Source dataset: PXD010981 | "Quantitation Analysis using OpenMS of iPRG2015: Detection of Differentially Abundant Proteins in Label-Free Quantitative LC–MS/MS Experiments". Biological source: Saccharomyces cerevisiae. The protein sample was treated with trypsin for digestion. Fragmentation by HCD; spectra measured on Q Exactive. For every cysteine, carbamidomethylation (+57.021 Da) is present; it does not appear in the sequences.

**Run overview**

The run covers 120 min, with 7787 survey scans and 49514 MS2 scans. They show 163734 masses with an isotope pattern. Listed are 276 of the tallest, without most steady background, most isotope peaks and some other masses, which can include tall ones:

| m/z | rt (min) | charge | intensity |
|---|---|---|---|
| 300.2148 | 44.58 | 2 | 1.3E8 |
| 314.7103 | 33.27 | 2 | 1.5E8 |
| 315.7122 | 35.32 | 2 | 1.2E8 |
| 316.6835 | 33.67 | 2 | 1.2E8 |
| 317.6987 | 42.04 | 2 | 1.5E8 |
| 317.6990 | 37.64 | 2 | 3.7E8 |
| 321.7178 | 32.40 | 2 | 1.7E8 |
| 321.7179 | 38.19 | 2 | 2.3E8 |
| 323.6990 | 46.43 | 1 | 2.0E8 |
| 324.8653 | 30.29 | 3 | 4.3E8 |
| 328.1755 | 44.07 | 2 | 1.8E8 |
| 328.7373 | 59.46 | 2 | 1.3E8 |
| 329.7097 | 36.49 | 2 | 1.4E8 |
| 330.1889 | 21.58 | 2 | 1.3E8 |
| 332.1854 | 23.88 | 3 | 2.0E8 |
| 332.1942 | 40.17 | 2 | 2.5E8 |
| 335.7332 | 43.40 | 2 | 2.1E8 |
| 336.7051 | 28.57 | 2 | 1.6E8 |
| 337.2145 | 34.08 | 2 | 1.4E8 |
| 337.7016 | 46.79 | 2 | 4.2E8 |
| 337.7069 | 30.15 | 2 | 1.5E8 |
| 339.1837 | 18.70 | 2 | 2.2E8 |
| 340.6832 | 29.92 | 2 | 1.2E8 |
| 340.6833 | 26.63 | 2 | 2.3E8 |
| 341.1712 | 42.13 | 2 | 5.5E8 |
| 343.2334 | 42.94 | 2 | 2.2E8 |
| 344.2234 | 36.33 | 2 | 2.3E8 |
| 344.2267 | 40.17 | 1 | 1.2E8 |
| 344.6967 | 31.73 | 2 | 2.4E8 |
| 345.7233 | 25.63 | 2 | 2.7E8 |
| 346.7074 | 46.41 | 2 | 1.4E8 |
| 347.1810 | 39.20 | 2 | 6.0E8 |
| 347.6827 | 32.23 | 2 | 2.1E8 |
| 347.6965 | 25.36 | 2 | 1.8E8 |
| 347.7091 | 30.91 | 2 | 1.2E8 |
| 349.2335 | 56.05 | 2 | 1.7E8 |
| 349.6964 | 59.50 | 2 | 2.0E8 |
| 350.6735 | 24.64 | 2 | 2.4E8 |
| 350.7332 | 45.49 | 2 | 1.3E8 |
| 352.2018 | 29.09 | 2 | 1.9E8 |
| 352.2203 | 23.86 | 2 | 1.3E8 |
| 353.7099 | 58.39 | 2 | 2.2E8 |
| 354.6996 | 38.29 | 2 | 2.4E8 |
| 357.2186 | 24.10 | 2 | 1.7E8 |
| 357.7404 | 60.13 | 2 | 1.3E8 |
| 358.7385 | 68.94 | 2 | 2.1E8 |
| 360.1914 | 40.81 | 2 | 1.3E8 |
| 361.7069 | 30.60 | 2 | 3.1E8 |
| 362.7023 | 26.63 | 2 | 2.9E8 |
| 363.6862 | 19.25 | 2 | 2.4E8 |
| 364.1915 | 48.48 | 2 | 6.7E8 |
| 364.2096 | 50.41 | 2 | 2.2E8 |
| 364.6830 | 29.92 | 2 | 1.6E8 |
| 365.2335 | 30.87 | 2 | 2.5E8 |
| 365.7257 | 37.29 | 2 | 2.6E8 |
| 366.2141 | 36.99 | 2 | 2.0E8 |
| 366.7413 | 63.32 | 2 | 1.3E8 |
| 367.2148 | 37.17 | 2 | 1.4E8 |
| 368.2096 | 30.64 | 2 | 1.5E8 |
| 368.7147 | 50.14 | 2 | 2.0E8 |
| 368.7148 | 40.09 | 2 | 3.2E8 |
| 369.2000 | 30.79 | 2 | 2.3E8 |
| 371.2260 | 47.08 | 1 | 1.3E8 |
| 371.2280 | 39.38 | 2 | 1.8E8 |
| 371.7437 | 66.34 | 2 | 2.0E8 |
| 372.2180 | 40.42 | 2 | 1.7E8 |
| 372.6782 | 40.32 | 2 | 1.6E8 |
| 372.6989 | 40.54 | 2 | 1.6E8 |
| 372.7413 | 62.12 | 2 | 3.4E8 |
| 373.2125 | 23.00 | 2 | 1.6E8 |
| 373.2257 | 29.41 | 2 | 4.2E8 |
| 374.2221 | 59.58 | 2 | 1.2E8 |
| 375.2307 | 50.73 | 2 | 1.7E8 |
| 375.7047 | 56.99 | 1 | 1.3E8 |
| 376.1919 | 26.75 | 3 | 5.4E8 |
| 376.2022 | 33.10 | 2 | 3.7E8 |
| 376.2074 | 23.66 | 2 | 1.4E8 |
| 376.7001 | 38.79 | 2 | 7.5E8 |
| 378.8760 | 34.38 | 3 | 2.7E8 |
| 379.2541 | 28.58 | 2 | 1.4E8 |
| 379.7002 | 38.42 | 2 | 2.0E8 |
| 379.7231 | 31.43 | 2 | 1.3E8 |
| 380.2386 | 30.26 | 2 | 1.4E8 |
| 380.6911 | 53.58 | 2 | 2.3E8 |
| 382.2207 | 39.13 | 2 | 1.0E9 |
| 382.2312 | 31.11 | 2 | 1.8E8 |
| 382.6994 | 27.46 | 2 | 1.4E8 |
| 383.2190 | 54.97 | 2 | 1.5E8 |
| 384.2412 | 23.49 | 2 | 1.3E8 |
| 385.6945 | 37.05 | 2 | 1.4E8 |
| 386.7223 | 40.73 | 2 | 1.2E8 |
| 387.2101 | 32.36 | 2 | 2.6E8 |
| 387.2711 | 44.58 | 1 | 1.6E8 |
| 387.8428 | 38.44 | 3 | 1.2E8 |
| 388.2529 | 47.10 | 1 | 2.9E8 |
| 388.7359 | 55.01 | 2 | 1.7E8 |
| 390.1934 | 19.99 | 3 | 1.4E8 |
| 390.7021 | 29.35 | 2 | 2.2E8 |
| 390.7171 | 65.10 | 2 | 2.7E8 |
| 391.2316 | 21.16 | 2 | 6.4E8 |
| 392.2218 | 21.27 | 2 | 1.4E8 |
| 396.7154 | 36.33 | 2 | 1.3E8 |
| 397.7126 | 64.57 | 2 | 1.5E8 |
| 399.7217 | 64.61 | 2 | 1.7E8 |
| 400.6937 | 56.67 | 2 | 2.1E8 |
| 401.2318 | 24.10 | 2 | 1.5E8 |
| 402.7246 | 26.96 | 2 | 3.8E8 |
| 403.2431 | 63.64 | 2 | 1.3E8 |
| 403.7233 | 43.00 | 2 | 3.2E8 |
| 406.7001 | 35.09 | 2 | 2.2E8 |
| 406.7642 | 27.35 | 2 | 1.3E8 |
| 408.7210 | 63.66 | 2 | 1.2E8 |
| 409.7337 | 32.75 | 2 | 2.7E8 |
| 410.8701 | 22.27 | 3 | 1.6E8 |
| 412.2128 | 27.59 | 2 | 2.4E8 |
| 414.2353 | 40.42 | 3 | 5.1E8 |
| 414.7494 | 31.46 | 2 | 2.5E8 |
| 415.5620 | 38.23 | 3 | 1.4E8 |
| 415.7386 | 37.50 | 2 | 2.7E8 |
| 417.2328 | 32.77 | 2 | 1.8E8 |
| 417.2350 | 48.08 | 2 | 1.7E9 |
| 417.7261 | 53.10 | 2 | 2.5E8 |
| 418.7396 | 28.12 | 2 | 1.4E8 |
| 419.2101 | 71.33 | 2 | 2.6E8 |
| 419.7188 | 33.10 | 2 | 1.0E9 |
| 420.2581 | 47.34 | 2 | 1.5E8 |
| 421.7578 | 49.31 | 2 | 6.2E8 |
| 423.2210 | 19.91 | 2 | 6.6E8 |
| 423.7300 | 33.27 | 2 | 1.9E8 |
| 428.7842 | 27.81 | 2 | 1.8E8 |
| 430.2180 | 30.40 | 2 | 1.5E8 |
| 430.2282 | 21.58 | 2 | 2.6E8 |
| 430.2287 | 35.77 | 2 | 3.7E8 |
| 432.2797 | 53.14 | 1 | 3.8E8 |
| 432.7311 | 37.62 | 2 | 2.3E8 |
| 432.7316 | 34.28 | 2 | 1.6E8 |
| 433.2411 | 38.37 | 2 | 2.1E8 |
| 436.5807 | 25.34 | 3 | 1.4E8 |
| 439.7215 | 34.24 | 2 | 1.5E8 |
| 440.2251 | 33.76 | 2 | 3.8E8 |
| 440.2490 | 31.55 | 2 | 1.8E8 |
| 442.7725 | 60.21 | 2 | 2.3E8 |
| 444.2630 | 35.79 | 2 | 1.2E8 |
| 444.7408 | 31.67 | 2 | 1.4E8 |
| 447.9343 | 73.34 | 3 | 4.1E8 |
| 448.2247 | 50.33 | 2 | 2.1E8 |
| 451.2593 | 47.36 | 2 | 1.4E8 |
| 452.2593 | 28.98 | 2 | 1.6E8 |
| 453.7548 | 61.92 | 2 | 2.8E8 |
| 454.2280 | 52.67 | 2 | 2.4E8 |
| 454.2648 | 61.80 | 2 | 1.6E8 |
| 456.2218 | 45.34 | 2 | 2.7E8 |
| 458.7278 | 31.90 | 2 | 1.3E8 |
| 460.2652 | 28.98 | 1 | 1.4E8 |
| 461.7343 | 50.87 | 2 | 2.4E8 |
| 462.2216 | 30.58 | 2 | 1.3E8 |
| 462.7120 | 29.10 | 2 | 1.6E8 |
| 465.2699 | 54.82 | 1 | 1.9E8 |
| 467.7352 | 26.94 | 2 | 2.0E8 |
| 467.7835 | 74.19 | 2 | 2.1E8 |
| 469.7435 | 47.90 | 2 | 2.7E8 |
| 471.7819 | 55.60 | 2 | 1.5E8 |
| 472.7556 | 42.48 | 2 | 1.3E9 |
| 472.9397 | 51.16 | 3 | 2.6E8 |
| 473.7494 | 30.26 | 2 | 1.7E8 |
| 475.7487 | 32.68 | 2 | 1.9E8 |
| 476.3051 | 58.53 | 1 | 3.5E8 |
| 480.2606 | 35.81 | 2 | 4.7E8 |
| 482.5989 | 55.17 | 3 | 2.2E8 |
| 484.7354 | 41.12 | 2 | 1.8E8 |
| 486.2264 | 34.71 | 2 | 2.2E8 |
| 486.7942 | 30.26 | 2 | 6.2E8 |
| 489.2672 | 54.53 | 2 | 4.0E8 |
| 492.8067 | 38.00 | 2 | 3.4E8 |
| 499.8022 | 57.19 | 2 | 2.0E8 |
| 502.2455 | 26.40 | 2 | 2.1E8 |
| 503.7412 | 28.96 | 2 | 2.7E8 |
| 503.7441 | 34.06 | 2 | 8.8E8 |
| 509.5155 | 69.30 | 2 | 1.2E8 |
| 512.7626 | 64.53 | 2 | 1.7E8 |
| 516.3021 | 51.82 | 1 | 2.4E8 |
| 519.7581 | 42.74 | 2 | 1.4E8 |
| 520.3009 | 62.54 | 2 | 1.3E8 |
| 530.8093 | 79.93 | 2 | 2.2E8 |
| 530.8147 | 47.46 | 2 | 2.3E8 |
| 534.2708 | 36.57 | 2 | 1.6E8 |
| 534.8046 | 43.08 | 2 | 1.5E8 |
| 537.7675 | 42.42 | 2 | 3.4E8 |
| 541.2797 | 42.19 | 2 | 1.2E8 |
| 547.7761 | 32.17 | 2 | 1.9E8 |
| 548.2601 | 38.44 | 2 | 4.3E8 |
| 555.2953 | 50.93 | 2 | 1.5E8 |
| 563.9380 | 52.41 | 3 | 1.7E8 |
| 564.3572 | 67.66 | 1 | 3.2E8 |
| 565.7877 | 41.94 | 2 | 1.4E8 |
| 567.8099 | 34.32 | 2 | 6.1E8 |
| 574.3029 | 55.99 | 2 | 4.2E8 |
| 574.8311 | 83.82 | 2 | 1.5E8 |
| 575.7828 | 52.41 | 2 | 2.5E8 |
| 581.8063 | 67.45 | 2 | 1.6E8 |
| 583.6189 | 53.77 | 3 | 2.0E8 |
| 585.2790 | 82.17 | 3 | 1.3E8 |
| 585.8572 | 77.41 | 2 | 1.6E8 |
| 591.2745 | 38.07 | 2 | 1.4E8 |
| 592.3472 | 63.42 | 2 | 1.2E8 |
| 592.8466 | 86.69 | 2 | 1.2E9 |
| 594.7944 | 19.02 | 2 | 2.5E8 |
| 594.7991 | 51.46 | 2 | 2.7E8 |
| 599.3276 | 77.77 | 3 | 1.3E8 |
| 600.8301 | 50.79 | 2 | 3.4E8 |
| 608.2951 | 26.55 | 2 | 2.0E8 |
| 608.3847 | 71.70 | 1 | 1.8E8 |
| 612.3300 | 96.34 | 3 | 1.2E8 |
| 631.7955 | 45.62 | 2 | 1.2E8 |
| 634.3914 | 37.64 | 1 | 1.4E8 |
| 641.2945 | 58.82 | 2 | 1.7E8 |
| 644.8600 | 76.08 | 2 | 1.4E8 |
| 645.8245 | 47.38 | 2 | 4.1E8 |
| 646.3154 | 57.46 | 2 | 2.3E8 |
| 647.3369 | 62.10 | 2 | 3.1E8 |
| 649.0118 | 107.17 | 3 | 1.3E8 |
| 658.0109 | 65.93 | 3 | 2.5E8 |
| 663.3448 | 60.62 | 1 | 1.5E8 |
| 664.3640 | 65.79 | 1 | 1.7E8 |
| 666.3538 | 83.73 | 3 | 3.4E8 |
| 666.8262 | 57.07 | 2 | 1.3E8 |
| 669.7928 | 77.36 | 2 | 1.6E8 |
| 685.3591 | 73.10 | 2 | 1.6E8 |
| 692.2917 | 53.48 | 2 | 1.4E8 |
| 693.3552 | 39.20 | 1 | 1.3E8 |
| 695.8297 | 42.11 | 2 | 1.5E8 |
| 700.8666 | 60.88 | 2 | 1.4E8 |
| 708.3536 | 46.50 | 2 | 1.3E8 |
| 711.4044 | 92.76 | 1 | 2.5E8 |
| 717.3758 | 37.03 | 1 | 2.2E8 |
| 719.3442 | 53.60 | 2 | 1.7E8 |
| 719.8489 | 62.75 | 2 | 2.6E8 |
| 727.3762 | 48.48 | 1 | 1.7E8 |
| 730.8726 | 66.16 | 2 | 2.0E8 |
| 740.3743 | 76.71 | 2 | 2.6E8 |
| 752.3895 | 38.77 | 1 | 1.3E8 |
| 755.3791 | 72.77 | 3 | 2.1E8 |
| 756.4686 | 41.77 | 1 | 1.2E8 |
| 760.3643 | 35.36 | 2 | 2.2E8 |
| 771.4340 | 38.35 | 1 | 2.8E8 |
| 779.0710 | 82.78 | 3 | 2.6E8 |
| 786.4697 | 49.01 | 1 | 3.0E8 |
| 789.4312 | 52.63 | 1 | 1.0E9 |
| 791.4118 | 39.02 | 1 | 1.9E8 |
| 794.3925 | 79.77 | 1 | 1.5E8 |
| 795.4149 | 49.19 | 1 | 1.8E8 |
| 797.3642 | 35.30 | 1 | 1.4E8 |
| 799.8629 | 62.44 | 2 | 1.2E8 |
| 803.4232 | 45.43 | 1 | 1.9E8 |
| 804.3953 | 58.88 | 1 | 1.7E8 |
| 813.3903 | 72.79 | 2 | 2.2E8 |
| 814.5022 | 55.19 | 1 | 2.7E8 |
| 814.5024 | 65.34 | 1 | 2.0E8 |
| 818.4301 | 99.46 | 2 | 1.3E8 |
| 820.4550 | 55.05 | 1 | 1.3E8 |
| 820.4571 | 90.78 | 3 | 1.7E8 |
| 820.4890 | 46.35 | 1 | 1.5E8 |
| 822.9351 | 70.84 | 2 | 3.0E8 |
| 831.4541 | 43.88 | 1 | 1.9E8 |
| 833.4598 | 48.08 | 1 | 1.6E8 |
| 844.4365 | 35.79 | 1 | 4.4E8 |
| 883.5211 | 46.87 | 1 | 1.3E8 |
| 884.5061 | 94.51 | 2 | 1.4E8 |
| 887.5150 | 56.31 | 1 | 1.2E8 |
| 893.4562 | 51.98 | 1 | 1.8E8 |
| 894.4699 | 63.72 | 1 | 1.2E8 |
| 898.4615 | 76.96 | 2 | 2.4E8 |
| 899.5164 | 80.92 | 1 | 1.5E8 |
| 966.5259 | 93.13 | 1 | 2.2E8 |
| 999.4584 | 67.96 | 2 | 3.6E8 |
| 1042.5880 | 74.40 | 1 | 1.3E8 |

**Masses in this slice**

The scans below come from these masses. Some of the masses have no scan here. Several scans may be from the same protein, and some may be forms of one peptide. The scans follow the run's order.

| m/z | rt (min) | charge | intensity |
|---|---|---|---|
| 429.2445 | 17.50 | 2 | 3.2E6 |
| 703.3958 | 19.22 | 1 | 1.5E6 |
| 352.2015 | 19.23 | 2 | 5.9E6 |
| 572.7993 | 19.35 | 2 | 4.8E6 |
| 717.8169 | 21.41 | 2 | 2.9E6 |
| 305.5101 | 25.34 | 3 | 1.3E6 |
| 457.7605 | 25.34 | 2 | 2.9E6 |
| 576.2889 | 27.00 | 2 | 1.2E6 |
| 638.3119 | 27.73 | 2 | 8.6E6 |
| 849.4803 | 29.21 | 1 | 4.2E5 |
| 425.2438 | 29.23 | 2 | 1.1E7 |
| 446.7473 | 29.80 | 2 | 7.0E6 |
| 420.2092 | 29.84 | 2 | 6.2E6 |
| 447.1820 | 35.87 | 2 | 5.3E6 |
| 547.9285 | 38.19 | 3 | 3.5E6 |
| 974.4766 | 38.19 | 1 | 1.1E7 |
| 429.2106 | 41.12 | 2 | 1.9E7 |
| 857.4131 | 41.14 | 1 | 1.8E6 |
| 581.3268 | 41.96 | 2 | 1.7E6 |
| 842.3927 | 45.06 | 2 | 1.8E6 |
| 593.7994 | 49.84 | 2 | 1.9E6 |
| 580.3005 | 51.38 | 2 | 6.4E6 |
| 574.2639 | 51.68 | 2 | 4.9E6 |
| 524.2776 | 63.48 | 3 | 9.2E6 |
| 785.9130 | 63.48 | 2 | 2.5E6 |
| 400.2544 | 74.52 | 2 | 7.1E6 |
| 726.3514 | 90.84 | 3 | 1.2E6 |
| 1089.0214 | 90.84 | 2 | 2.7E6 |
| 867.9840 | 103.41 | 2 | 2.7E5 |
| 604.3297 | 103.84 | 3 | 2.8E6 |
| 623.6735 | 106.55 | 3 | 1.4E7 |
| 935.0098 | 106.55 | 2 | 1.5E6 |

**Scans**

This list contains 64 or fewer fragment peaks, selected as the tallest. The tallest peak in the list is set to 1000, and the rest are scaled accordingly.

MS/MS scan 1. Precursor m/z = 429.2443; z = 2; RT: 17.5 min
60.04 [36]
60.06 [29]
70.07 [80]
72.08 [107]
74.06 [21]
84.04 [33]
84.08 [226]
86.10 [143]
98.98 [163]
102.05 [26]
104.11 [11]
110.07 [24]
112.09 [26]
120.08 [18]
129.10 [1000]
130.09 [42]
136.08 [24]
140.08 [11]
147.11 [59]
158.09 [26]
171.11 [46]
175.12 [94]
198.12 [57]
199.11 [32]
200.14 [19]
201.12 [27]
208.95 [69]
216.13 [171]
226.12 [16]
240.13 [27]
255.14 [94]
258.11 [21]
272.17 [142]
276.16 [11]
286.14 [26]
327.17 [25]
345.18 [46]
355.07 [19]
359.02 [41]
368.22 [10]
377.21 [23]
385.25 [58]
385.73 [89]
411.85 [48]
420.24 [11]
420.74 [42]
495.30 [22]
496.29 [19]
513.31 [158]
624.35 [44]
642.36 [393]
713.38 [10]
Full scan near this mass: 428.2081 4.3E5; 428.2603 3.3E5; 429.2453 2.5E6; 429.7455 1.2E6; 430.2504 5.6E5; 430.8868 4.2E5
Fragment ions:
175.12: y1 +R
272.17: y2 +P
385.25: y3 +L
513.31: y4 +Q
642.36: y5 +E
385.73: y6++ +K
216.13: b2 +SK
345.18: b3 +E
158.09: y1-NH3
255.14: y2-NH3
368.22: y3-NH3
495.30: y4-H2O
496.29: y4-NH3
624.35: y5-H2O
377.21: y6-NH3++
198.12: b2-H2O
199.11: b2-NH3
327.17: b3-H2O
60.04: a1
420.24: prec-H2O++
420.74: prec-NH3++
258.11: int(EQ)
70.07: immonium P
84.04: immonium E-H2O
84.08: immonium K-NH3
86.10: immonium L/I
102.05: immonium E
112.09: immonium R-NH3
Likeliest peptide: SKEQLPR - 99%
Protein: Glucokinase-1 (GLK1, P17709)

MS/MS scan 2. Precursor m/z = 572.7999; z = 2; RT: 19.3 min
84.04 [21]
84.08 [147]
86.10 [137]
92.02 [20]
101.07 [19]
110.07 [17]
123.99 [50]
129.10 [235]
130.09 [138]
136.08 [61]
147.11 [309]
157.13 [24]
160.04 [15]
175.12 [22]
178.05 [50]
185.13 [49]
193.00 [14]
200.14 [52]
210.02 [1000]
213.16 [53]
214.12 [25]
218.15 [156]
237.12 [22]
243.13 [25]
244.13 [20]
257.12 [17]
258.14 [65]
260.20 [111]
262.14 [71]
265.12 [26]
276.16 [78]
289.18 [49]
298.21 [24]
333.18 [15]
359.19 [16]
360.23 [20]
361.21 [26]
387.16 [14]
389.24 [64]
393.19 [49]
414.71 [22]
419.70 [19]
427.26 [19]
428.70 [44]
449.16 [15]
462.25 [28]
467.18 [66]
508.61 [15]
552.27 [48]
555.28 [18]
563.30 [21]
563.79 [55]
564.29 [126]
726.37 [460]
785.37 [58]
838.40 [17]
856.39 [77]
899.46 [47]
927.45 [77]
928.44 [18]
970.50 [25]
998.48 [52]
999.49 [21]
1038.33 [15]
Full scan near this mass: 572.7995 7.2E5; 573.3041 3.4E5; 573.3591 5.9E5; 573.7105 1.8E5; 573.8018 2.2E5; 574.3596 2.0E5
Fragment ions:
147.11: y1 +K
218.15: y2 +A
289.18: y3 +A
360.23: y4 +A
785.37: b6
393.19: b6++
428.70: b7++ +A
927.45: b8 +A
998.48: b9 +A
129.10: y1-H2O
130.09: y1-NH3
200.14: y2-H2O
999.49: y9-NH3
838.40: b7-H2O
419.70: b7-H2O++
101.07: a1
899.46: a8
563.79: prec-H2O++
564.29: prec-NH3++
214.12: int(AAA)
84.04: immonium E-H2O
84.08: immonium K-NH3
86.10: immonium L/I
Likeliest peptide: QREIEEAAAK - 55%
Protein: Eukaryotic translation initiation factor 3 subunit A (RPG1, P38249), if the peptide is right

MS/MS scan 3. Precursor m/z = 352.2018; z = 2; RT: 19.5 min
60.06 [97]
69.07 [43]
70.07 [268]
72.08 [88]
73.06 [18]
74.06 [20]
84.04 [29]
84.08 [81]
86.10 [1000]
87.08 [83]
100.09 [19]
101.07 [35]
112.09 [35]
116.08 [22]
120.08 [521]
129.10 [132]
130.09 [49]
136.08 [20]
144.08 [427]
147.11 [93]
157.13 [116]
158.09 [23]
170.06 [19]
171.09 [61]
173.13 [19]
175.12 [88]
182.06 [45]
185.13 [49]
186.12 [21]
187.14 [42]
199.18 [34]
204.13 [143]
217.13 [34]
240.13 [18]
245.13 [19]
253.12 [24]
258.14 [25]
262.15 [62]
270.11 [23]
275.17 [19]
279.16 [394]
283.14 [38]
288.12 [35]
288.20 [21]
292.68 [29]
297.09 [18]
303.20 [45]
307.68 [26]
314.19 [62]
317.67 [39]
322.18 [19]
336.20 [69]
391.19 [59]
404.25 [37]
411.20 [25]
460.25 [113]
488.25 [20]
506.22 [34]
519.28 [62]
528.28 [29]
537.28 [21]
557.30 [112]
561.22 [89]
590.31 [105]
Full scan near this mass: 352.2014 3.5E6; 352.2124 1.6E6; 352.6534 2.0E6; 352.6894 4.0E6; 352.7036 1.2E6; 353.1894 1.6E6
Fragment ions:
147.11: y1 +K
204.13: y2 +G
303.20: y3 +V
404.25: y4 +T
519.28: y5 +D
590.31: y6 +A
185.13: b2 +IA
557.30: b6
129.10: y1-H2O
130.09: y1-NH3
186.12: y2-H2O
157.13: a2
270.11: int(ADT-H2O)
288.12: int(ADT)
72.08: immonium V
74.06: immonium T
84.08: immonium K-NH3
86.10: immonium L/I
Likeliest peptide: IADTVGK - 99%
Protein: Glucokinase-1 (GLK1, P17709)

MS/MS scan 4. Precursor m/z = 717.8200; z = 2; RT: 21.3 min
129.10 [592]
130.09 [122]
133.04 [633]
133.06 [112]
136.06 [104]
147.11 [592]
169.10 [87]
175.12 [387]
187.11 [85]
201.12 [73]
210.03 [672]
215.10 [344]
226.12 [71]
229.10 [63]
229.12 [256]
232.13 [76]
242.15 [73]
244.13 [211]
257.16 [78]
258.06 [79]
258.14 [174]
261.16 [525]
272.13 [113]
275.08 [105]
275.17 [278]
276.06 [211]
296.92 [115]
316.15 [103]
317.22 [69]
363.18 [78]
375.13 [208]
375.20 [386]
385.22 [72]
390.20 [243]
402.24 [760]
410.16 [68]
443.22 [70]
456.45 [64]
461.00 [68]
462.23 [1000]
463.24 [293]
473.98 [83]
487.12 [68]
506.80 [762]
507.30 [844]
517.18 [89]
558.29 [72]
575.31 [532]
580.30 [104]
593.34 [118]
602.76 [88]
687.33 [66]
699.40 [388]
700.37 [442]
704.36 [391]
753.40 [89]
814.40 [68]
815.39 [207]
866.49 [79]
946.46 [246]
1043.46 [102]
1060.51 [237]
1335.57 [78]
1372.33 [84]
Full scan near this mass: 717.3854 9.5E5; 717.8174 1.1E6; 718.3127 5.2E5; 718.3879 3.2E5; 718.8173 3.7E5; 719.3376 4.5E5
Fragment ions:
147.11: y1 +K
261.16: y2 +N
375.20: y3 +N
462.23: y4 +S
575.31: y5 +L
704.36: y6 +E
946.46: y8 +NQ
1060.51: y9 +N
1335.57: y11 +DC
215.10: b2 +VD
375.13: b3 +C
129.10: y1-H2O
130.09: y1-NH3
244.13: y2-NH3
558.29: y5-NH3
687.33: y6-NH3
814.40: y7-H2O
815.39: y7-NH3
1043.46: y9-NH3
187.11: a2
517.18: int(CNNQ)
133.04: immonium C(cam)
Likeliest peptide: VDCNNQELSNNK - 90%
Protein: Trehalose synthase complex regulatory subunit TPS3 (TPS3, P38426)

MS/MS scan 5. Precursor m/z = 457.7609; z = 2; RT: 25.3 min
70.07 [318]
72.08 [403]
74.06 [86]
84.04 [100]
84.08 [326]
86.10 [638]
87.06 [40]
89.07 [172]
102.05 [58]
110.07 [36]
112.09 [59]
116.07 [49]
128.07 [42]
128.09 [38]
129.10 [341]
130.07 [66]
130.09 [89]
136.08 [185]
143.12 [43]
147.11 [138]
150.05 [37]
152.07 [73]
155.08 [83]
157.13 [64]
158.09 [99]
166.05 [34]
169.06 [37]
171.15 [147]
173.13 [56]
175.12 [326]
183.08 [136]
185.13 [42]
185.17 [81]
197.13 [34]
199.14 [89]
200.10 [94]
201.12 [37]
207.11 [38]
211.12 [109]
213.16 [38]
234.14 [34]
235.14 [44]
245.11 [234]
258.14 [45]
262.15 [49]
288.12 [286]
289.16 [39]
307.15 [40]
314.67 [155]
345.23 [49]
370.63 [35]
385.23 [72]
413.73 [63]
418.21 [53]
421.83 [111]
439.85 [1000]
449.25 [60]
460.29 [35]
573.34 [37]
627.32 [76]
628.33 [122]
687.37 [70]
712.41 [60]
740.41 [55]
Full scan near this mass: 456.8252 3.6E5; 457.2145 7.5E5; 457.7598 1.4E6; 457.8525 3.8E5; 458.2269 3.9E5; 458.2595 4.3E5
Fragment ions:
175.12: y1 +R
345.23: y3 +GL
573.34: y5 +DI
687.37: y6 +N
627.32: b6
740.41: b7 +L
158.09: y1-NH3
413.73: y7-NH3++
211.12: b2-NH3
712.41: a7
449.25: prec-NH3++
86.10: immonium L/I
87.06: immonium N
112.09: immonium R-NH3
Likeliest peptide: ARNDIGLR - 95%
Protein: Adenylosuccinate lyase (ADE13, Q05911)

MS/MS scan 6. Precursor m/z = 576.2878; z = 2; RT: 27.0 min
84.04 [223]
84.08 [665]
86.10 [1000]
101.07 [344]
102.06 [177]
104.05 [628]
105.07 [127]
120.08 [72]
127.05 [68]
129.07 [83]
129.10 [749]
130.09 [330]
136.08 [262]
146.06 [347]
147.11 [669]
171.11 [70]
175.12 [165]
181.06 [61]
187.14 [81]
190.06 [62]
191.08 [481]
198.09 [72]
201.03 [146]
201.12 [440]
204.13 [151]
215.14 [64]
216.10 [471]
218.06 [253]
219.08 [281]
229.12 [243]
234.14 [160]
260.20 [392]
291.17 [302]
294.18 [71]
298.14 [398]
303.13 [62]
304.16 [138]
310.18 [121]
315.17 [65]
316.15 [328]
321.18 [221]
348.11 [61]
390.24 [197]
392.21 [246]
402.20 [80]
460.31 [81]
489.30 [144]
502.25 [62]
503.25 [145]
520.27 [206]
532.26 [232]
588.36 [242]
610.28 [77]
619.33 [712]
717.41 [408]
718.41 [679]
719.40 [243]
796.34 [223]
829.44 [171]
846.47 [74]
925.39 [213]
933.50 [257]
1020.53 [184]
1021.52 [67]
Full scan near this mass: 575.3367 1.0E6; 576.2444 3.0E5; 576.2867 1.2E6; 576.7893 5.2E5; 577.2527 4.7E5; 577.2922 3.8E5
Fragment ions:
147.11: y1 +K
234.14: y2 +S
321.18: y3 +S
392.21: y4 +A
520.27: y5 +Q
619.33: y6 +V
310.18: y6++
718.41: y7 +V
846.47: y8 +Q
933.50: y9 +S
1020.53: y10 +S
219.08: b2 +MS
129.10: y1-H2O
130.09: y1-NH3
502.25: y5-H2O
503.25: y5-NH3
829.44: y8-NH3
191.08: a2
303.13: int(SSQ)
315.17: int(SQV)
402.20: int(SSQV)
84.04: immonium Q-NH3
84.08: immonium K-NH3
101.07: immonium Q
104.05: immonium M
Likeliest peptide: MSSQVVQASSK - 99%
Protein: MAP kinase kinase PBS2 (PBS2, P08018)

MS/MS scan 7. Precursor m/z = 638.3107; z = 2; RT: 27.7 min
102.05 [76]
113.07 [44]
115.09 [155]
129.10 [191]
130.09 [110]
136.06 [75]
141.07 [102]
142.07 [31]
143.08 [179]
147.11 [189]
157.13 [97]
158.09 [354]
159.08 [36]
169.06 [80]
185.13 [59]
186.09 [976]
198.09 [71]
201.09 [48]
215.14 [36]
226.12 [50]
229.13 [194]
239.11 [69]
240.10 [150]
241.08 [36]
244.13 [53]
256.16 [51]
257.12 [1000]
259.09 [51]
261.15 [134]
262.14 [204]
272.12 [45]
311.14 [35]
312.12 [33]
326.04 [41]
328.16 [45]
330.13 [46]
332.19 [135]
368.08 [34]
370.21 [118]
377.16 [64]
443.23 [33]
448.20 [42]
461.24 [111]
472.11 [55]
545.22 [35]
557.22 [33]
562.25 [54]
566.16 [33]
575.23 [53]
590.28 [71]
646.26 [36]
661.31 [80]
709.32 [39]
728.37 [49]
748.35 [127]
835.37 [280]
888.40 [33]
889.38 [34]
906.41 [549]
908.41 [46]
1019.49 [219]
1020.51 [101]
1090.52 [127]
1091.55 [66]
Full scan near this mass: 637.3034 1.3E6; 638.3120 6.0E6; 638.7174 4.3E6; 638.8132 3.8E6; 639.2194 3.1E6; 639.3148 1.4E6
Fragment ions:
147.11: y1 +K
261.15: y2 +N
332.19: y3 +A
461.24: y4 +E
590.28: y5 +E
661.31: y6 +A
748.35: y7 +S
835.37: y8 +S
906.41: y9 +A
1019.49: y10 +I
1090.52: y11 +A
186.09: b2 +NA
257.12: b3 +A
370.21: b4 +I
129.10: y1-H2O
130.09: y1-NH3
244.13: y2-NH3
443.23: y4-H2O
888.40: y9-H2O
889.38: y9-NH3
169.06: b2-NH3
239.11: b3-H2O
240.10: b3-NH3
158.09: a2
229.13: a3
115.09: int(AA-CO)
141.07: int(AS-H2O)
143.08: int(AA)
157.13: int(AI-CO)
159.08: int(AS)
185.13: int(AI)
201.09: int(AE)
241.08: int(EE-H2O)
256.16: int(AAI)
259.09: int(EE)
312.12: int(AEE-H2O)
330.13: int(AEE)
102.05: immonium E
Likeliest peptide: NAAIASSAEEANK - 99%
Protein: F-actin-capping protein subunit beta (CAP2, P13517)

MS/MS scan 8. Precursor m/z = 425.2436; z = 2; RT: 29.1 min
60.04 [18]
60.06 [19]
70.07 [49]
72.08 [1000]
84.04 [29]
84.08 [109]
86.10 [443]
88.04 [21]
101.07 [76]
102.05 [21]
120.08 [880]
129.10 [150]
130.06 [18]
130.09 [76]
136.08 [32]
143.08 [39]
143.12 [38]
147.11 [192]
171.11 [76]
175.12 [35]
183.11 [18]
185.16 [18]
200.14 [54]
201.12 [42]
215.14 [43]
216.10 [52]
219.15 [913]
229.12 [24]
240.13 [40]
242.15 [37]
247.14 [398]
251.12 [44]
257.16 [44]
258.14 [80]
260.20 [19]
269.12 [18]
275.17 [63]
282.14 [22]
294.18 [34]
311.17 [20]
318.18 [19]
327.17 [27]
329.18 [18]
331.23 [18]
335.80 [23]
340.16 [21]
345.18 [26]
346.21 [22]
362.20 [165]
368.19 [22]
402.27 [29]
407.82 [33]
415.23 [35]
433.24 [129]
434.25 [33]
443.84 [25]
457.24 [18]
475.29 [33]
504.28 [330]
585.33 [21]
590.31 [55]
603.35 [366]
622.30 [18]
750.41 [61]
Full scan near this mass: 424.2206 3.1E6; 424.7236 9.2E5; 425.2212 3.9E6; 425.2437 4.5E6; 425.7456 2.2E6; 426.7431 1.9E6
Fragment ions:
147.11: y1 +K
275.17: y2 +Q
362.20: y3 +S
433.24: y4 +A
504.28: y5 +A
603.35: y6 +V
750.41: y7 +F
247.14: b2 +VF
346.21: b3 +V
129.10: y1-H2O
130.09: y1-NH3
257.16: y2-H2O
258.14: y2-NH3
345.18: y3-NH3
415.23: y4-H2O
585.33: y6-H2O
219.15: a2
143.08: int(AA)
143.12: int(VA-CO)
171.11: int(VA)
216.10: int(SQ)
242.15: int(VAA)
60.04: immonium S
72.08: immonium V
84.04: immonium Q-NH3
84.08: immonium K-NH3
101.07: immonium Q
120.08: immonium F
Likeliest peptide: VFVAASQK - 99%
Protein: Eukaryotic translation initiation factor 3 subunit A (RPG1, P38249)

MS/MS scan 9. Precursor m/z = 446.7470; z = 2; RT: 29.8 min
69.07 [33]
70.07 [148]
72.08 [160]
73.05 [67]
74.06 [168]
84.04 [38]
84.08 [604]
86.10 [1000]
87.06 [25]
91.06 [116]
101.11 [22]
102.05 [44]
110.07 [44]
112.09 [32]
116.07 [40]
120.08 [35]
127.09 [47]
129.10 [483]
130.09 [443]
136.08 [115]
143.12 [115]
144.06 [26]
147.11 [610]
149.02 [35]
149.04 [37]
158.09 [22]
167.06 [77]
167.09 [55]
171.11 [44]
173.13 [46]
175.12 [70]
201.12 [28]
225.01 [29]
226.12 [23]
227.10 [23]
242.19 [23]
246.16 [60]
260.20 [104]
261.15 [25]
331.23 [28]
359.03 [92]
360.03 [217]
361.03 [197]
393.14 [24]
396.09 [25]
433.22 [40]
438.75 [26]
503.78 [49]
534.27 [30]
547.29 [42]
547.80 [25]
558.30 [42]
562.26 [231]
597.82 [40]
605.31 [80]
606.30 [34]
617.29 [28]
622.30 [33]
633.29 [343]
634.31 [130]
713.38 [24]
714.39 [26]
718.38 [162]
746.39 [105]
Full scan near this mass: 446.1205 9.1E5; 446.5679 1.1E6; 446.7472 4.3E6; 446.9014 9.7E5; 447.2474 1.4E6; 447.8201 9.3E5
Fragment ions:
147.11: y1 +K
260.20: y2 +I
331.23: y3 +A
433.22: b3 +REF
562.26: b4 +E
633.29: b5 +A
746.39: b6 +I
129.10: y1-H2O
130.09: y1-NH3
242.19: y2-H2O
718.38: y6-H2O
534.27: a4
605.31: a5
84.04: immonium E-H2O
84.08: immonium K-NH3
86.10: immonium L/I
101.11: immonium K
102.05: immonium E
112.09: immonium R-NH3
120.08: immonium F
Likeliest peptide: REFEAIK - 95%
Protein: Eukaryotic translation initiation factor 3 subunit A (RPG1, P38249)

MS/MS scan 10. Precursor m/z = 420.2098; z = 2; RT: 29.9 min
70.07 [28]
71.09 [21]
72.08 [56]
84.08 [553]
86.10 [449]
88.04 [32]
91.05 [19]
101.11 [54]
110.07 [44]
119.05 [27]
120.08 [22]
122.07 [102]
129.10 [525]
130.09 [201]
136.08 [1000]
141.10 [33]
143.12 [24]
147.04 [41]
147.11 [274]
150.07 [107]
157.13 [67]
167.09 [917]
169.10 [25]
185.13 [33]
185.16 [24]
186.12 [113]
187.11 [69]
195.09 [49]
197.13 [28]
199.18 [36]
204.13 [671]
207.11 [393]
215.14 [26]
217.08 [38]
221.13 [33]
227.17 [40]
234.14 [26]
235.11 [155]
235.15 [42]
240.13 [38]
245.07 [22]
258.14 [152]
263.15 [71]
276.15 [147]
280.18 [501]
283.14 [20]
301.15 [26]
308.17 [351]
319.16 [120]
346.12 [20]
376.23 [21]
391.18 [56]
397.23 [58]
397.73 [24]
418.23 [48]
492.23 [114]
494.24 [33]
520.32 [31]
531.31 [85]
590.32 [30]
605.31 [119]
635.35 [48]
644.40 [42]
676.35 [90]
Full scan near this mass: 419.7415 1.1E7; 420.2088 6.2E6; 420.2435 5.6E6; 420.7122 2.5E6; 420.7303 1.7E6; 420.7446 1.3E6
Fragment ions:
147.11: y1 +K
276.15: y2 +E
391.18: y3 +D
492.23: y4 +T
605.31: y5 +I
676.35: y6 +A
235.11: b2 +YA
129.10: y1-H2O
130.09: y1-NH3
258.14: y2-H2O
207.11: a2
346.12: int(TDE)
84.08: immonium K-NH3
86.10: immonium L/I
88.04: immonium D
101.11: immonium K
136.08: immonium Y
Likeliest peptide: YAITDEK - 99%
Protein: Nucleolar complex protein 2 (NOC2, P39744)

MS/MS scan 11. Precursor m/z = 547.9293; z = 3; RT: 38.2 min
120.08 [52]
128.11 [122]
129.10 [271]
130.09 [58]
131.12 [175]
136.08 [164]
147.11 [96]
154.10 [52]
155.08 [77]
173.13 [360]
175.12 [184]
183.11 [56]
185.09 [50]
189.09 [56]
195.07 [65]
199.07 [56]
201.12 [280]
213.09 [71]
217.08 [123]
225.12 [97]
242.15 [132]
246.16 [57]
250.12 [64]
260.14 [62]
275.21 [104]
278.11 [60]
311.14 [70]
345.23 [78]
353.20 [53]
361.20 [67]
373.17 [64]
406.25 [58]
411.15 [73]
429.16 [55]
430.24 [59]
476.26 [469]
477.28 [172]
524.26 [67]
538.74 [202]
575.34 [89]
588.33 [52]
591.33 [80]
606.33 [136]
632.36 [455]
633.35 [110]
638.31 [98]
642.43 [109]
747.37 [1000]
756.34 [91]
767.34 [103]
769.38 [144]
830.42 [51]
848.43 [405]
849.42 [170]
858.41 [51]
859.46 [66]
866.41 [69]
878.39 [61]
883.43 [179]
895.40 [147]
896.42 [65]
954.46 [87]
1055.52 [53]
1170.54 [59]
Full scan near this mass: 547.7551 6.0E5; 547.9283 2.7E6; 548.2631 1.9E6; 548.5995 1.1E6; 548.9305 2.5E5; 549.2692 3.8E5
Fragment ions:
147.11: y1 +K
275.21: y2 +K
406.25: y3 +M
477.28: y4 +A
606.33: y5 +E
769.38: y6 +Y
883.43: y7 +N
954.46: y8 +A
1055.52: y9 +T
1170.54: y10 +D
242.15: b2 +LQ
129.10: y1-H2O
130.09: y1-NH3
588.33: y5-H2O
866.41: y7-NH3
756.34: y13-NH3++
225.12: b2-NH3
136.08: immonium Y
Likeliest peptide: LQETDTANYEAMKK - 99%
Protein: Eukaryotic translation initiation factor 3 subunit A (RPG1, P38249)

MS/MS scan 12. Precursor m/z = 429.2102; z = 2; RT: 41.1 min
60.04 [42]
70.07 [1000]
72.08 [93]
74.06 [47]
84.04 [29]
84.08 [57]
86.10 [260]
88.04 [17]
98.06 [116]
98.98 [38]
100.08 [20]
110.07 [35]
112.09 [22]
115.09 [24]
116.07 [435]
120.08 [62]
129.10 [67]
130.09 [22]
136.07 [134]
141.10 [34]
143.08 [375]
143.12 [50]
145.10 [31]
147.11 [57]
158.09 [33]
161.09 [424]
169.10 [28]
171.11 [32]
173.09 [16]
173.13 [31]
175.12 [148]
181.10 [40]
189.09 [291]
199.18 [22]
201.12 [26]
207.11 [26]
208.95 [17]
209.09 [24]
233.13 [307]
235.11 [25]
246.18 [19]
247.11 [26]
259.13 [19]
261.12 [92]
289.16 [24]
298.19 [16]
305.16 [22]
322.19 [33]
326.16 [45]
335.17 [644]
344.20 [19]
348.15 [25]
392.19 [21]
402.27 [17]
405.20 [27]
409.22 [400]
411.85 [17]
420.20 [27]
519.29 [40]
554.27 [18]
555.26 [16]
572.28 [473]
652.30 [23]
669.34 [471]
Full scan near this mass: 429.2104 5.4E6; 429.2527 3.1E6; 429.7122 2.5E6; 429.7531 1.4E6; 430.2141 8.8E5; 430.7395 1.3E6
Fragment ions:
175.12: y1 +R
322.19: y2 +F
409.22: y3 +S
572.28: y4 +Y
669.34: y5 +P
335.17: y5++
189.09: b2 +ST
158.09: y1-NH3
305.16: y2-NH3
392.19: y3-NH3
554.27: y4-H2O
555.26: y4-NH3
652.30: y5-NH3
326.16: y5-H2O++
60.04: a1
161.09: a2
420.20: prec-H2O++
233.13: int(PY-CO)
235.11: int(SF)
261.12: int(PY)
70.07: immonium P
74.06: immonium T
112.09: immonium R-NH3
120.08: immonium F
136.07: immonium Y
Likeliest peptide: STPYSFR - 99%
Protein: Eukaryotic translation initiation factor 3 subunit A (RPG1, P38249)

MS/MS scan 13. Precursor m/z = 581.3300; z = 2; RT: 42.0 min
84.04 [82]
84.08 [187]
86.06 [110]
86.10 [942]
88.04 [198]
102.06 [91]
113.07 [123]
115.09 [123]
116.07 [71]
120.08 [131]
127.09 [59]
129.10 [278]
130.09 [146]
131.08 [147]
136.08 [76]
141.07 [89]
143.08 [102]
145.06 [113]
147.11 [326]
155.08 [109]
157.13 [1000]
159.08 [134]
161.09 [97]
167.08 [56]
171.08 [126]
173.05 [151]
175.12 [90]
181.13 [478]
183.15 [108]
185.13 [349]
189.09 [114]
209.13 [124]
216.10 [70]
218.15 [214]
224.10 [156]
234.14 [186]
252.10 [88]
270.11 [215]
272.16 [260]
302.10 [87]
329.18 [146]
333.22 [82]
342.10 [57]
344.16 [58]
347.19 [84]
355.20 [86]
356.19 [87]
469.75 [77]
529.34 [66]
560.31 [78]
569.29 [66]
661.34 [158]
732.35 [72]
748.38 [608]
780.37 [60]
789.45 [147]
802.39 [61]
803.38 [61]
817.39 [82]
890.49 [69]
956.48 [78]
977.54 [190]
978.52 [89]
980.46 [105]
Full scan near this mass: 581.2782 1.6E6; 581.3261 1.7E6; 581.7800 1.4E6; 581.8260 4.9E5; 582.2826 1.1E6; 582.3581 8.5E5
Fragment ions:
147.11: y1 +K
234.14: y2 +S
333.22: y3 +V
789.45: y8
890.49: y9 +T
977.54: y10 +S
185.13: b2 +AI
272.16: b3 +S
129.10: y1-H2O
130.09: y1-NH3
355.20: b4-H2O
157.13: a2
344.16: int(GTNA)
84.08: immonium K-NH3
86.10: immonium L/I
Likeliest peptide: AISTGTNAIVSK - 90%
Protein: tRNA pseudouridine(38/39) synthase (DEG1, P31115)

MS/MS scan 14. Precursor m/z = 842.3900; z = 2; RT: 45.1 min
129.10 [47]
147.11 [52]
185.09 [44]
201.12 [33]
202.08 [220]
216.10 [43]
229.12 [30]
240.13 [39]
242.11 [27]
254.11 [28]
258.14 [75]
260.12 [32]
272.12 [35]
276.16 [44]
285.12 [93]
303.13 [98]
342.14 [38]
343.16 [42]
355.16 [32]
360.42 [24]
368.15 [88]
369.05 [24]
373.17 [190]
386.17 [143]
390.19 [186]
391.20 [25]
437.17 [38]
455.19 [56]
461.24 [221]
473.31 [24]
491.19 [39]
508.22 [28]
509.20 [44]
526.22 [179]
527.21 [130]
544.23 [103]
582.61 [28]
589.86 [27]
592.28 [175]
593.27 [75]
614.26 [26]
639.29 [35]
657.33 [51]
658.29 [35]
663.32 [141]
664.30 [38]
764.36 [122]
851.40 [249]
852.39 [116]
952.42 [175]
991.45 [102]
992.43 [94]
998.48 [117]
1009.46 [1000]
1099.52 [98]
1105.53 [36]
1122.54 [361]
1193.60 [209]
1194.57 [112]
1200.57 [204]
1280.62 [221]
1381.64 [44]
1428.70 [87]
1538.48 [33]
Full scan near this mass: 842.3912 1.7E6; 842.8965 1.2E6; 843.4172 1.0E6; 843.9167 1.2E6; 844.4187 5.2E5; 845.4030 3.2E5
Fragment ions:
147.11: y1 +K
276.16: y2 +E
390.19: y3 +N
461.24: y4 +A
592.28: y5 +M
663.32: y6 +A
764.36: y7 +T
851.40: y8 +S
1009.46: y10 +GT
1122.54: y11 +L
1193.60: y12 +A
1280.62: y13 +S
1381.64: y14 +T
202.08: b2 +SN
303.13: b3 +T
129.10: y1-H2O
258.14: y2-H2O
373.17: y3-NH3
991.45: y10-H2O
992.43: y10-NH3
1105.53: y11-NH3
285.12: b3-H2O
386.17: b4-H2O
544.23: b6-H2O
657.33: b7-H2O
216.10: int(NT)
242.11: int(TSA-H2O)
260.12: int(TSA)
Likeliest peptide: SNTTSALGTSTAMANEK - 90%
Protein: mRNA export factor GLE2 (GLE2, P40066)

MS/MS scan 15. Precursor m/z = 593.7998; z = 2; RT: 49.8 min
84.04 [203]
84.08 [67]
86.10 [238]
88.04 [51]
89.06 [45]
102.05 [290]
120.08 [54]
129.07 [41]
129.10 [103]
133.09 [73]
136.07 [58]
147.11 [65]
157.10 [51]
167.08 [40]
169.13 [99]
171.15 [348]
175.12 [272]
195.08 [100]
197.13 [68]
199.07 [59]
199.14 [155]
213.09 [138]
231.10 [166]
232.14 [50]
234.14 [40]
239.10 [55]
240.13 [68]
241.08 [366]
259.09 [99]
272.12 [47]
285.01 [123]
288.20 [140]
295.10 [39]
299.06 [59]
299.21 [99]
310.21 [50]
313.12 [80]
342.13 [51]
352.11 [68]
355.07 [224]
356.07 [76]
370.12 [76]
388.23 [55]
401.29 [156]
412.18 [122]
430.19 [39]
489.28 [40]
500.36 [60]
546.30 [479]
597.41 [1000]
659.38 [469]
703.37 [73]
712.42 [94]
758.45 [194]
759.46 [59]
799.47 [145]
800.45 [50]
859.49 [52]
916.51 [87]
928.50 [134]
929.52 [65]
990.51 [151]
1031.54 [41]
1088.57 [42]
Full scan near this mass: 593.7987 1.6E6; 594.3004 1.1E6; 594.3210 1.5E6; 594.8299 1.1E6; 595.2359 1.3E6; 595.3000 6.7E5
Fragment ions:
175.12: y1 +R
288.20: y2 +I
401.29: y3 +I
500.36: y4 +V
597.41: y5 +P
299.21: y5++
712.42: y6 +D
799.47: y7 +S
928.50: y8 +E
259.09: b2 +EE
241.08: b2-H2O
370.12: b3-H2O
102.05: a1
231.10: a2
169.13: int(PV-CO)
197.13: int(PV)
213.09: int(DP)
310.21: int(PVI)
84.04: immonium E-H2O
86.10: immonium L/I
88.04: immonium D
Likeliest peptide: EEESDPVIIR - 99%
Protein: Eukaryotic translation initiation factor 3 subunit A (RPG1, P38249)

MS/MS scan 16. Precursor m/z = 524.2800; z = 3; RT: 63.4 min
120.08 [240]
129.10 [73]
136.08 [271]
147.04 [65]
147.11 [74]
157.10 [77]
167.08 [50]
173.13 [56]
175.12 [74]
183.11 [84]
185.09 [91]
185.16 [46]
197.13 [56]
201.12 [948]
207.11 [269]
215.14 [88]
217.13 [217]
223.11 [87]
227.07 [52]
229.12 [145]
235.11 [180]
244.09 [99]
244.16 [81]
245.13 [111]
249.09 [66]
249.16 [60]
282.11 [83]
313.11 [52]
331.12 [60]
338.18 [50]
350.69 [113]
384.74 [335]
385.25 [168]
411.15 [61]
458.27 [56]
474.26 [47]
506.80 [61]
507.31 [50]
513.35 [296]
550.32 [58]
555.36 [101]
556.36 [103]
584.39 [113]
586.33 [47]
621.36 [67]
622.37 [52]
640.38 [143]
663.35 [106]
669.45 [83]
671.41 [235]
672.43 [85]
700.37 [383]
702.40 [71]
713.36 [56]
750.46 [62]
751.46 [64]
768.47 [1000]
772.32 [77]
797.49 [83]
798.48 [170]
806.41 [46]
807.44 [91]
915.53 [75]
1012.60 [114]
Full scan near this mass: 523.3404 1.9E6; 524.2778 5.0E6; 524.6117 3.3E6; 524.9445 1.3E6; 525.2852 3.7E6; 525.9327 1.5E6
Fragment ions:
147.11: y1 +K
513.35: y4 +PLR
584.39: y5 +A
671.41: y6 +S
768.47: y7 +P
384.74: y7++
915.53: y8 +F
458.27: y8++
1012.60: y9 +P
506.80: y9++
550.32: y10++ +S
229.12: b2 +DL
129.10: y1-H2O
750.46: y7-H2O
751.46: y7-NH3
663.35: y12-NH3++
201.12: a2
157.10: int(SP-CO)
167.08: int(SP-H2O)
185.09: int(SP)
217.13: int(PF-CO)
244.09: int(QD)
245.13: int(PF)
313.11: int(QDS-H2O)
331.12: int(QDS)
120.08: immonium F
Likeliest peptide: DLQDSPFPSAPLRK - 99%
Protein: F-actin-capping protein subunit beta (CAP2, P13517)

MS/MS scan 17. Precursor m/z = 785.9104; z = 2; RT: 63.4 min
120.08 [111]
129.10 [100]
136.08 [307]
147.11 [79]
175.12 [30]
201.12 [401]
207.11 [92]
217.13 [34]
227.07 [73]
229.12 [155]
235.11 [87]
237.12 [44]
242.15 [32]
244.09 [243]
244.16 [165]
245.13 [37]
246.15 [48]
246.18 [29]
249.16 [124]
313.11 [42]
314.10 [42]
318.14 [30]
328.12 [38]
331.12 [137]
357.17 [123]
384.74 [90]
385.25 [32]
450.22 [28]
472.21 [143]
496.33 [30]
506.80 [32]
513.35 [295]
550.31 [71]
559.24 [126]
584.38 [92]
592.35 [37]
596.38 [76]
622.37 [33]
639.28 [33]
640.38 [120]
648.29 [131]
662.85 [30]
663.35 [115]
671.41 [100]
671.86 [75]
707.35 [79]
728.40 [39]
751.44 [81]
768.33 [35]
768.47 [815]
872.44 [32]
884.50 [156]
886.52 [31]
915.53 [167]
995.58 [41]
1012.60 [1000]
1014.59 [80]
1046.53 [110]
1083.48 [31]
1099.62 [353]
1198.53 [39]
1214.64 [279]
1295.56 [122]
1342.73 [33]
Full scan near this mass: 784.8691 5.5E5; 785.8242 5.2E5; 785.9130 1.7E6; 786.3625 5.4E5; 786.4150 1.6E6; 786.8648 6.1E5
The same neutral mass as scan 16, in a different charge state and at about the same time. The peaks in common include that scan's y5, y6, y7, y7++, y8, y9, y9++ and y10++.
Fragment ions:
147.11: y1 +K
513.35: y4 +PLR
584.38: y5 +A
671.41: y6 +S
768.47: y7 +P
384.74: y7++
915.53: y8 +F
1012.60: y9 +P
506.80: y9++
1099.62: y10 +S
550.31: y10++
1214.64: y11 +D
1342.73: y12 +Q
671.86: y12++
728.40: y13++ +L
229.12: b2 +DL
357.17: b3 +Q
472.21: b4 +D
559.24: b5 +S
129.10: y1-H2O
496.33: y4-NH3
751.44: y7-NH3
995.58: y9-NH3
662.85: y12-H2O++
663.35: y12-NH3++
201.12: a2
217.13: int(PF-CO)
242.15: int(LQ)
244.09: int(QD)
245.13: int(PF)
313.11: int(QDS-H2O)
331.12: int(QDS)
120.08: immonium F
Likeliest peptide: DLQDSPFPSAPLRK - 99%
Protein: F-actin-capping protein subunit beta (CAP2, P13517)

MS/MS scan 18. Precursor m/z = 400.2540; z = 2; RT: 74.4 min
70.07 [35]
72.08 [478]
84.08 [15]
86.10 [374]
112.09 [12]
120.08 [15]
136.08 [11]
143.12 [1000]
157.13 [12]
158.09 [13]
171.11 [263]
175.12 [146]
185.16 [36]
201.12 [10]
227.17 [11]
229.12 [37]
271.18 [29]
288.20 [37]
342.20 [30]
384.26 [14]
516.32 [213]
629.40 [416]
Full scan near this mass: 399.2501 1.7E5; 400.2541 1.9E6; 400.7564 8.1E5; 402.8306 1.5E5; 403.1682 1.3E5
Fragment ions:
175.12: y1 +R
288.20: y2 +L
516.32: y4 +DL
629.40: y5 +L
171.11: b2 +AV
158.09: y1-NH3
271.18: y2-NH3
384.26: y3-NH3
143.12: a2
201.12: int(LD-CO)
227.17: int(LL)
229.12: int(LD)
342.20: int(LDL)
72.08: immonium V
86.10: immonium L/I
112.09: immonium R-NH3
Likeliest peptide: AVLDLLR - 50%; or AVLDILR - 25%
These differ only by I and L, which have the same mass.
Protein: Eukaryotic translation initiation factor 3 subunit A (RPG1, P38249) (or a close relative), if the peptide is right

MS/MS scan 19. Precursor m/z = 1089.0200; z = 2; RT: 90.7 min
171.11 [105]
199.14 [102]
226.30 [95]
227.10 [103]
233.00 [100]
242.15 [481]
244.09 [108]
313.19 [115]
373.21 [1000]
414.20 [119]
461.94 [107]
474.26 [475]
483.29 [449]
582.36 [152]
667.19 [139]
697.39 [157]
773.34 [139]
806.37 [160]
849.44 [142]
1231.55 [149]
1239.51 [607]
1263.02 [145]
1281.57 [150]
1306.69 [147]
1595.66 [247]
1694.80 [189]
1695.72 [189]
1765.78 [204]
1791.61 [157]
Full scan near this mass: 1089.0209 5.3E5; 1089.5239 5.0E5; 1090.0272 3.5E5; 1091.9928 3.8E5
Fragment ions:
373.21: y3 +PEK
474.26: y4 +T
849.44: y7 +FEV
1239.51: y10 +CDD
1595.66: y13 +DQI
1765.78: y15 +AV
171.11: b2 +AV
483.29: b5 +IQA
582.36: b6 +V
697.39: b7 +D
227.10: int(PE)
242.15: int(IQ)
313.19: int(IQA)
414.20: int(QAVD)
Likeliest peptide: AVIQAVDQICDDFEVTPEK - 99%
Protein: Glucokinase-1 (GLK1, P17709)

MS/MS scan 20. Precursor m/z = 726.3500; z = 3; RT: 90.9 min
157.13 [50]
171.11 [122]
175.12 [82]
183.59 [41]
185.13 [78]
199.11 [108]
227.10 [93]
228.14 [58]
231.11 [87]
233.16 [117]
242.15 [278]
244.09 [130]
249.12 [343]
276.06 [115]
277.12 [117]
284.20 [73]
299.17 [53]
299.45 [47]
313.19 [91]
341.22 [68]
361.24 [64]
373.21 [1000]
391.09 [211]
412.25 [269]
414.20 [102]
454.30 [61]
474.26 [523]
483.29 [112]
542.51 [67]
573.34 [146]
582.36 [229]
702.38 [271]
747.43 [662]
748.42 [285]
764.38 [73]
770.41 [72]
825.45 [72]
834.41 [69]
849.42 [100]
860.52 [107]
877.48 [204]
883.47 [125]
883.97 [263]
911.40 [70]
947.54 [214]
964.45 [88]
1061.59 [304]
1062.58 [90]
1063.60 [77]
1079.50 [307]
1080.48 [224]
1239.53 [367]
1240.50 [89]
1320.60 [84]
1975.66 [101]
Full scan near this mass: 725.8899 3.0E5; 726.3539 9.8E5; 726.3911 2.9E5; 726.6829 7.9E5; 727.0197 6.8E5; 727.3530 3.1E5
The same neutral mass as scan 19, at another charge and at about the same time. Recurring here: that scan's b2, b5, b6, y3, y4 and y10.
Fragment ions:
373.21: y3 +PEK
474.26: y4 +T
702.38: y6 +EV
849.42: y7 +F
964.45: y8 +D
1079.50: y9 +D
1239.53: y10 +C
171.11: b2 +AV
284.20: b3 +I
412.25: b4 +Q
483.29: b5 +A
582.36: b6 +V
825.45: b8 +DQ
299.17: int(QAV)
313.19: int(IQA)
341.22: int(VIQ)
414.20: int(QAVD)
Likeliest peptide: AVIQAVDQICDDFEVTPEK - 99%
Protein: Glucokinase-1 (GLK1, P17709)

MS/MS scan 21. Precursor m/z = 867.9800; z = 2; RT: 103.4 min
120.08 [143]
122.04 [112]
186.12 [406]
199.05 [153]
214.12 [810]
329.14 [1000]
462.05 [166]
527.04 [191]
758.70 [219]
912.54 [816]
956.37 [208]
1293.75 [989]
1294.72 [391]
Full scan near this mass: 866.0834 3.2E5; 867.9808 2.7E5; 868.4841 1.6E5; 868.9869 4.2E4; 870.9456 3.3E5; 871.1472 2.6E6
Fragment ions:
912.54: y8
1293.75: y12
214.12: b2 +NV
329.14: b3 +D
186.12: a2
Likeliest peptide: NVDIPNGIPLVVELDK - 90%
Protein: Phosphoglycerate mutase 2 (GPM2, Q12008)

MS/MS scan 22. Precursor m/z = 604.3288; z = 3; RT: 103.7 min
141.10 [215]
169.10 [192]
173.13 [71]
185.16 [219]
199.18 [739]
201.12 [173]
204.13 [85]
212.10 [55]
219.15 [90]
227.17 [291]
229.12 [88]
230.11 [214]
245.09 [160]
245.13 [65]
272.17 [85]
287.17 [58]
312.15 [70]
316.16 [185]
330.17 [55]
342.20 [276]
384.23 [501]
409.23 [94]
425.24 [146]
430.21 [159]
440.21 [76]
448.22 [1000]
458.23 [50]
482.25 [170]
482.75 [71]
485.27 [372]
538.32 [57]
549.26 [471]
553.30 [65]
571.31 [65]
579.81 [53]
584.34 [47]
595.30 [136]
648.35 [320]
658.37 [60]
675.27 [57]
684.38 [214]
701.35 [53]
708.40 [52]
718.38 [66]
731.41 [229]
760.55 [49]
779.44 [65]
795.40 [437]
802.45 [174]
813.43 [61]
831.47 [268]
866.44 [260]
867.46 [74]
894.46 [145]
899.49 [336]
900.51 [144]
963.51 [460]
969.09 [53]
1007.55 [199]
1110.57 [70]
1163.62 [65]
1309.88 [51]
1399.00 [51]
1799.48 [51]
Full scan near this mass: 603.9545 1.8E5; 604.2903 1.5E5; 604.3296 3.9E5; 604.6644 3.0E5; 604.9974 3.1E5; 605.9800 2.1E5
Fragment ions: no assignments
Likeliest peptide: unassigned

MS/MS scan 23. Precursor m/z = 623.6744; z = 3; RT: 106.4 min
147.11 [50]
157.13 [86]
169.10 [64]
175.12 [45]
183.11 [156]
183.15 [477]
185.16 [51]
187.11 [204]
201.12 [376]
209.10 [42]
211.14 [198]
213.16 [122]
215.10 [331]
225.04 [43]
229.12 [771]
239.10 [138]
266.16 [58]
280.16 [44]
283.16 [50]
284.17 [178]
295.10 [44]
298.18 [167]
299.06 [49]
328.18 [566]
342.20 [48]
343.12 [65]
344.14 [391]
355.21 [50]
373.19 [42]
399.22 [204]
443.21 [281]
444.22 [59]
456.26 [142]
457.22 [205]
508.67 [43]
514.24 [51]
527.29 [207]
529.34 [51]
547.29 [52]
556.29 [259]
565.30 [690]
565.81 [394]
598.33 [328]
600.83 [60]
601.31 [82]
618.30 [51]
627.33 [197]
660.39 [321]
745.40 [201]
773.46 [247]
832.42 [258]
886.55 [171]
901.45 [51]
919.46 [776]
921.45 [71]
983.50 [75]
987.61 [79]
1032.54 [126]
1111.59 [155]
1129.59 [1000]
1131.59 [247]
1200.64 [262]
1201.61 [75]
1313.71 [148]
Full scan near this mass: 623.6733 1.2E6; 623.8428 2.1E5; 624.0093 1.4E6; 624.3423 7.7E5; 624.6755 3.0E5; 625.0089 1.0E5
Fragment ions:
147.11: y1 +K
284.17: y2 +H
355.21: y3 +A
456.26: y4 +T
527.29: y5 +A
598.33: y6 +A
745.40: y7 +F
832.42: y8 +S
919.46: y9 +S
1032.54: y10 +L
1129.59: y11 +P
565.30: y11++
1200.64: y12 +A
600.83: y12++
1313.71: y13 +L
229.12: b2 +ID
342.20: b3 +I
457.22: b4 +D
556.29: b5 +V
901.45: y9-H2O
1111.59: y11-H2O
201.12: a2
169.10: int(AP)
183.15: int(PL-CO)
185.16: int(VL-CO)
187.11: int(DV-CO)
209.10: int(AH)
211.14: int(PL)
213.16: int(VL)
215.10: int(DV)
280.16: int(PLS-H2O)
298.18: int(PLS)
328.18: int(IDV)
344.14: int(DID)
399.22: int(DVLA)
443.21: int(DIDV)
Likeliest peptide: IDIDVLAPLSSFAATAHK - 99%
Protein: Adenylosuccinate lyase (ADE13, Q05911)

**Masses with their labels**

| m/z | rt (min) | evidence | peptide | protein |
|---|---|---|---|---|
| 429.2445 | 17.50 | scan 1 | SKEQLPR | GLK1 |
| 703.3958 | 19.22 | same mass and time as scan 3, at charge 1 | IADTVGK | GLK1 |
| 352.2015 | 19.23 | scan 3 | IADTVGK | GLK1 |
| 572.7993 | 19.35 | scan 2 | QREIEEAAAK (uncertain) | RPG1, if the peptide is right |
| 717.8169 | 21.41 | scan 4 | VDCNNQELSNNK | TPS3 |
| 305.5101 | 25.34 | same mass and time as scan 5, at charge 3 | ARNDIGLR | ADE13 |
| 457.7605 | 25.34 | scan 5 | ARNDIGLR | ADE13 |
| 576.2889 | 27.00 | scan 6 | MSSQVVQASSK | PBS2 |
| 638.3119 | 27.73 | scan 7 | NAAIASSAEEANK | CAP2 |
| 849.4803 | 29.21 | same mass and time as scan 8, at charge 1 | VFVAASQK | RPG1 |
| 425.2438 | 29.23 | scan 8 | VFVAASQK | RPG1 |
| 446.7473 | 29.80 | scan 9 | REFEAIK | RPG1 |
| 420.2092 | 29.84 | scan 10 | YAITDEK | NOC2 |
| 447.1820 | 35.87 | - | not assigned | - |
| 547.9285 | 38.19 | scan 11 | LQETDTANYEAMKK | RPG1 |
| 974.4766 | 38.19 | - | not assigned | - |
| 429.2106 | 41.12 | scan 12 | STPYSFR | RPG1 |
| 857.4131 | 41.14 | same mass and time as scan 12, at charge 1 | STPYSFR | RPG1 |
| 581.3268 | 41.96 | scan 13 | AISTGTNAIVSK | DEG1 |
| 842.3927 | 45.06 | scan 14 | SNTTSALGTSTAMANEK | GLE2 |
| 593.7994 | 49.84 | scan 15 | EEESDPVIIR | RPG1 |
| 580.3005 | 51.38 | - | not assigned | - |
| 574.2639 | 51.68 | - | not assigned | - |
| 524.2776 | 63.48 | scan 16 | DLQDSPFPSAPLRK | CAP2 |
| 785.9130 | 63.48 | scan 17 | DLQDSPFPSAPLRK | CAP2 |
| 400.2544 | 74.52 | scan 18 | AVLDLLR (only a guess) | RPG1 (or a close relative), if the peptide is right |
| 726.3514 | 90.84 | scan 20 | AVIQAVDQICDDFEVTPEK | GLK1 |
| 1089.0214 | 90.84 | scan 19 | AVIQAVDQICDDFEVTPEK | GLK1 |
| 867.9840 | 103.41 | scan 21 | NVDIPNGIPLVVELDK | GPM2 |
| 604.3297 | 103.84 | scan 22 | not assigned | - |
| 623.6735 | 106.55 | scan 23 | IDIDVLAPLSSFAATAHK | ADE13 |
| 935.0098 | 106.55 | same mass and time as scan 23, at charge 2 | IDIDVLAPLSSFAATAHK | ADE13 |

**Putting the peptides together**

- Scans 1, 3, 19 and 20: 3 peptides of Glucokinase-1 (GLK1, P17709). These scans cover residues 13-31, 186-192 and 354-360 of its 500 residues.
- Scans 5 and 23: 2 peptides of Adenylosuccinate lyase (ADE13, Q05911). These scans cover residues 186-193 and 244-261 of its 482 residues.
- Scans 7, 16 and 17: 2 peptides of F-actin-capping protein subunit beta (CAP2, P13517). These scans cover residues 88-101 and 262-274 of its 287 residues.
- Scans 8, 9, 11, 12 and 15: 5 peptides of Eukaryotic translation initiation factor 3 subunit A (RPG1, P38249). These scans cover residues 432-439, 540-549, 659-665, 745-758 and 868-874 of its 964 residues. Scans 2 and 18 may belong here too.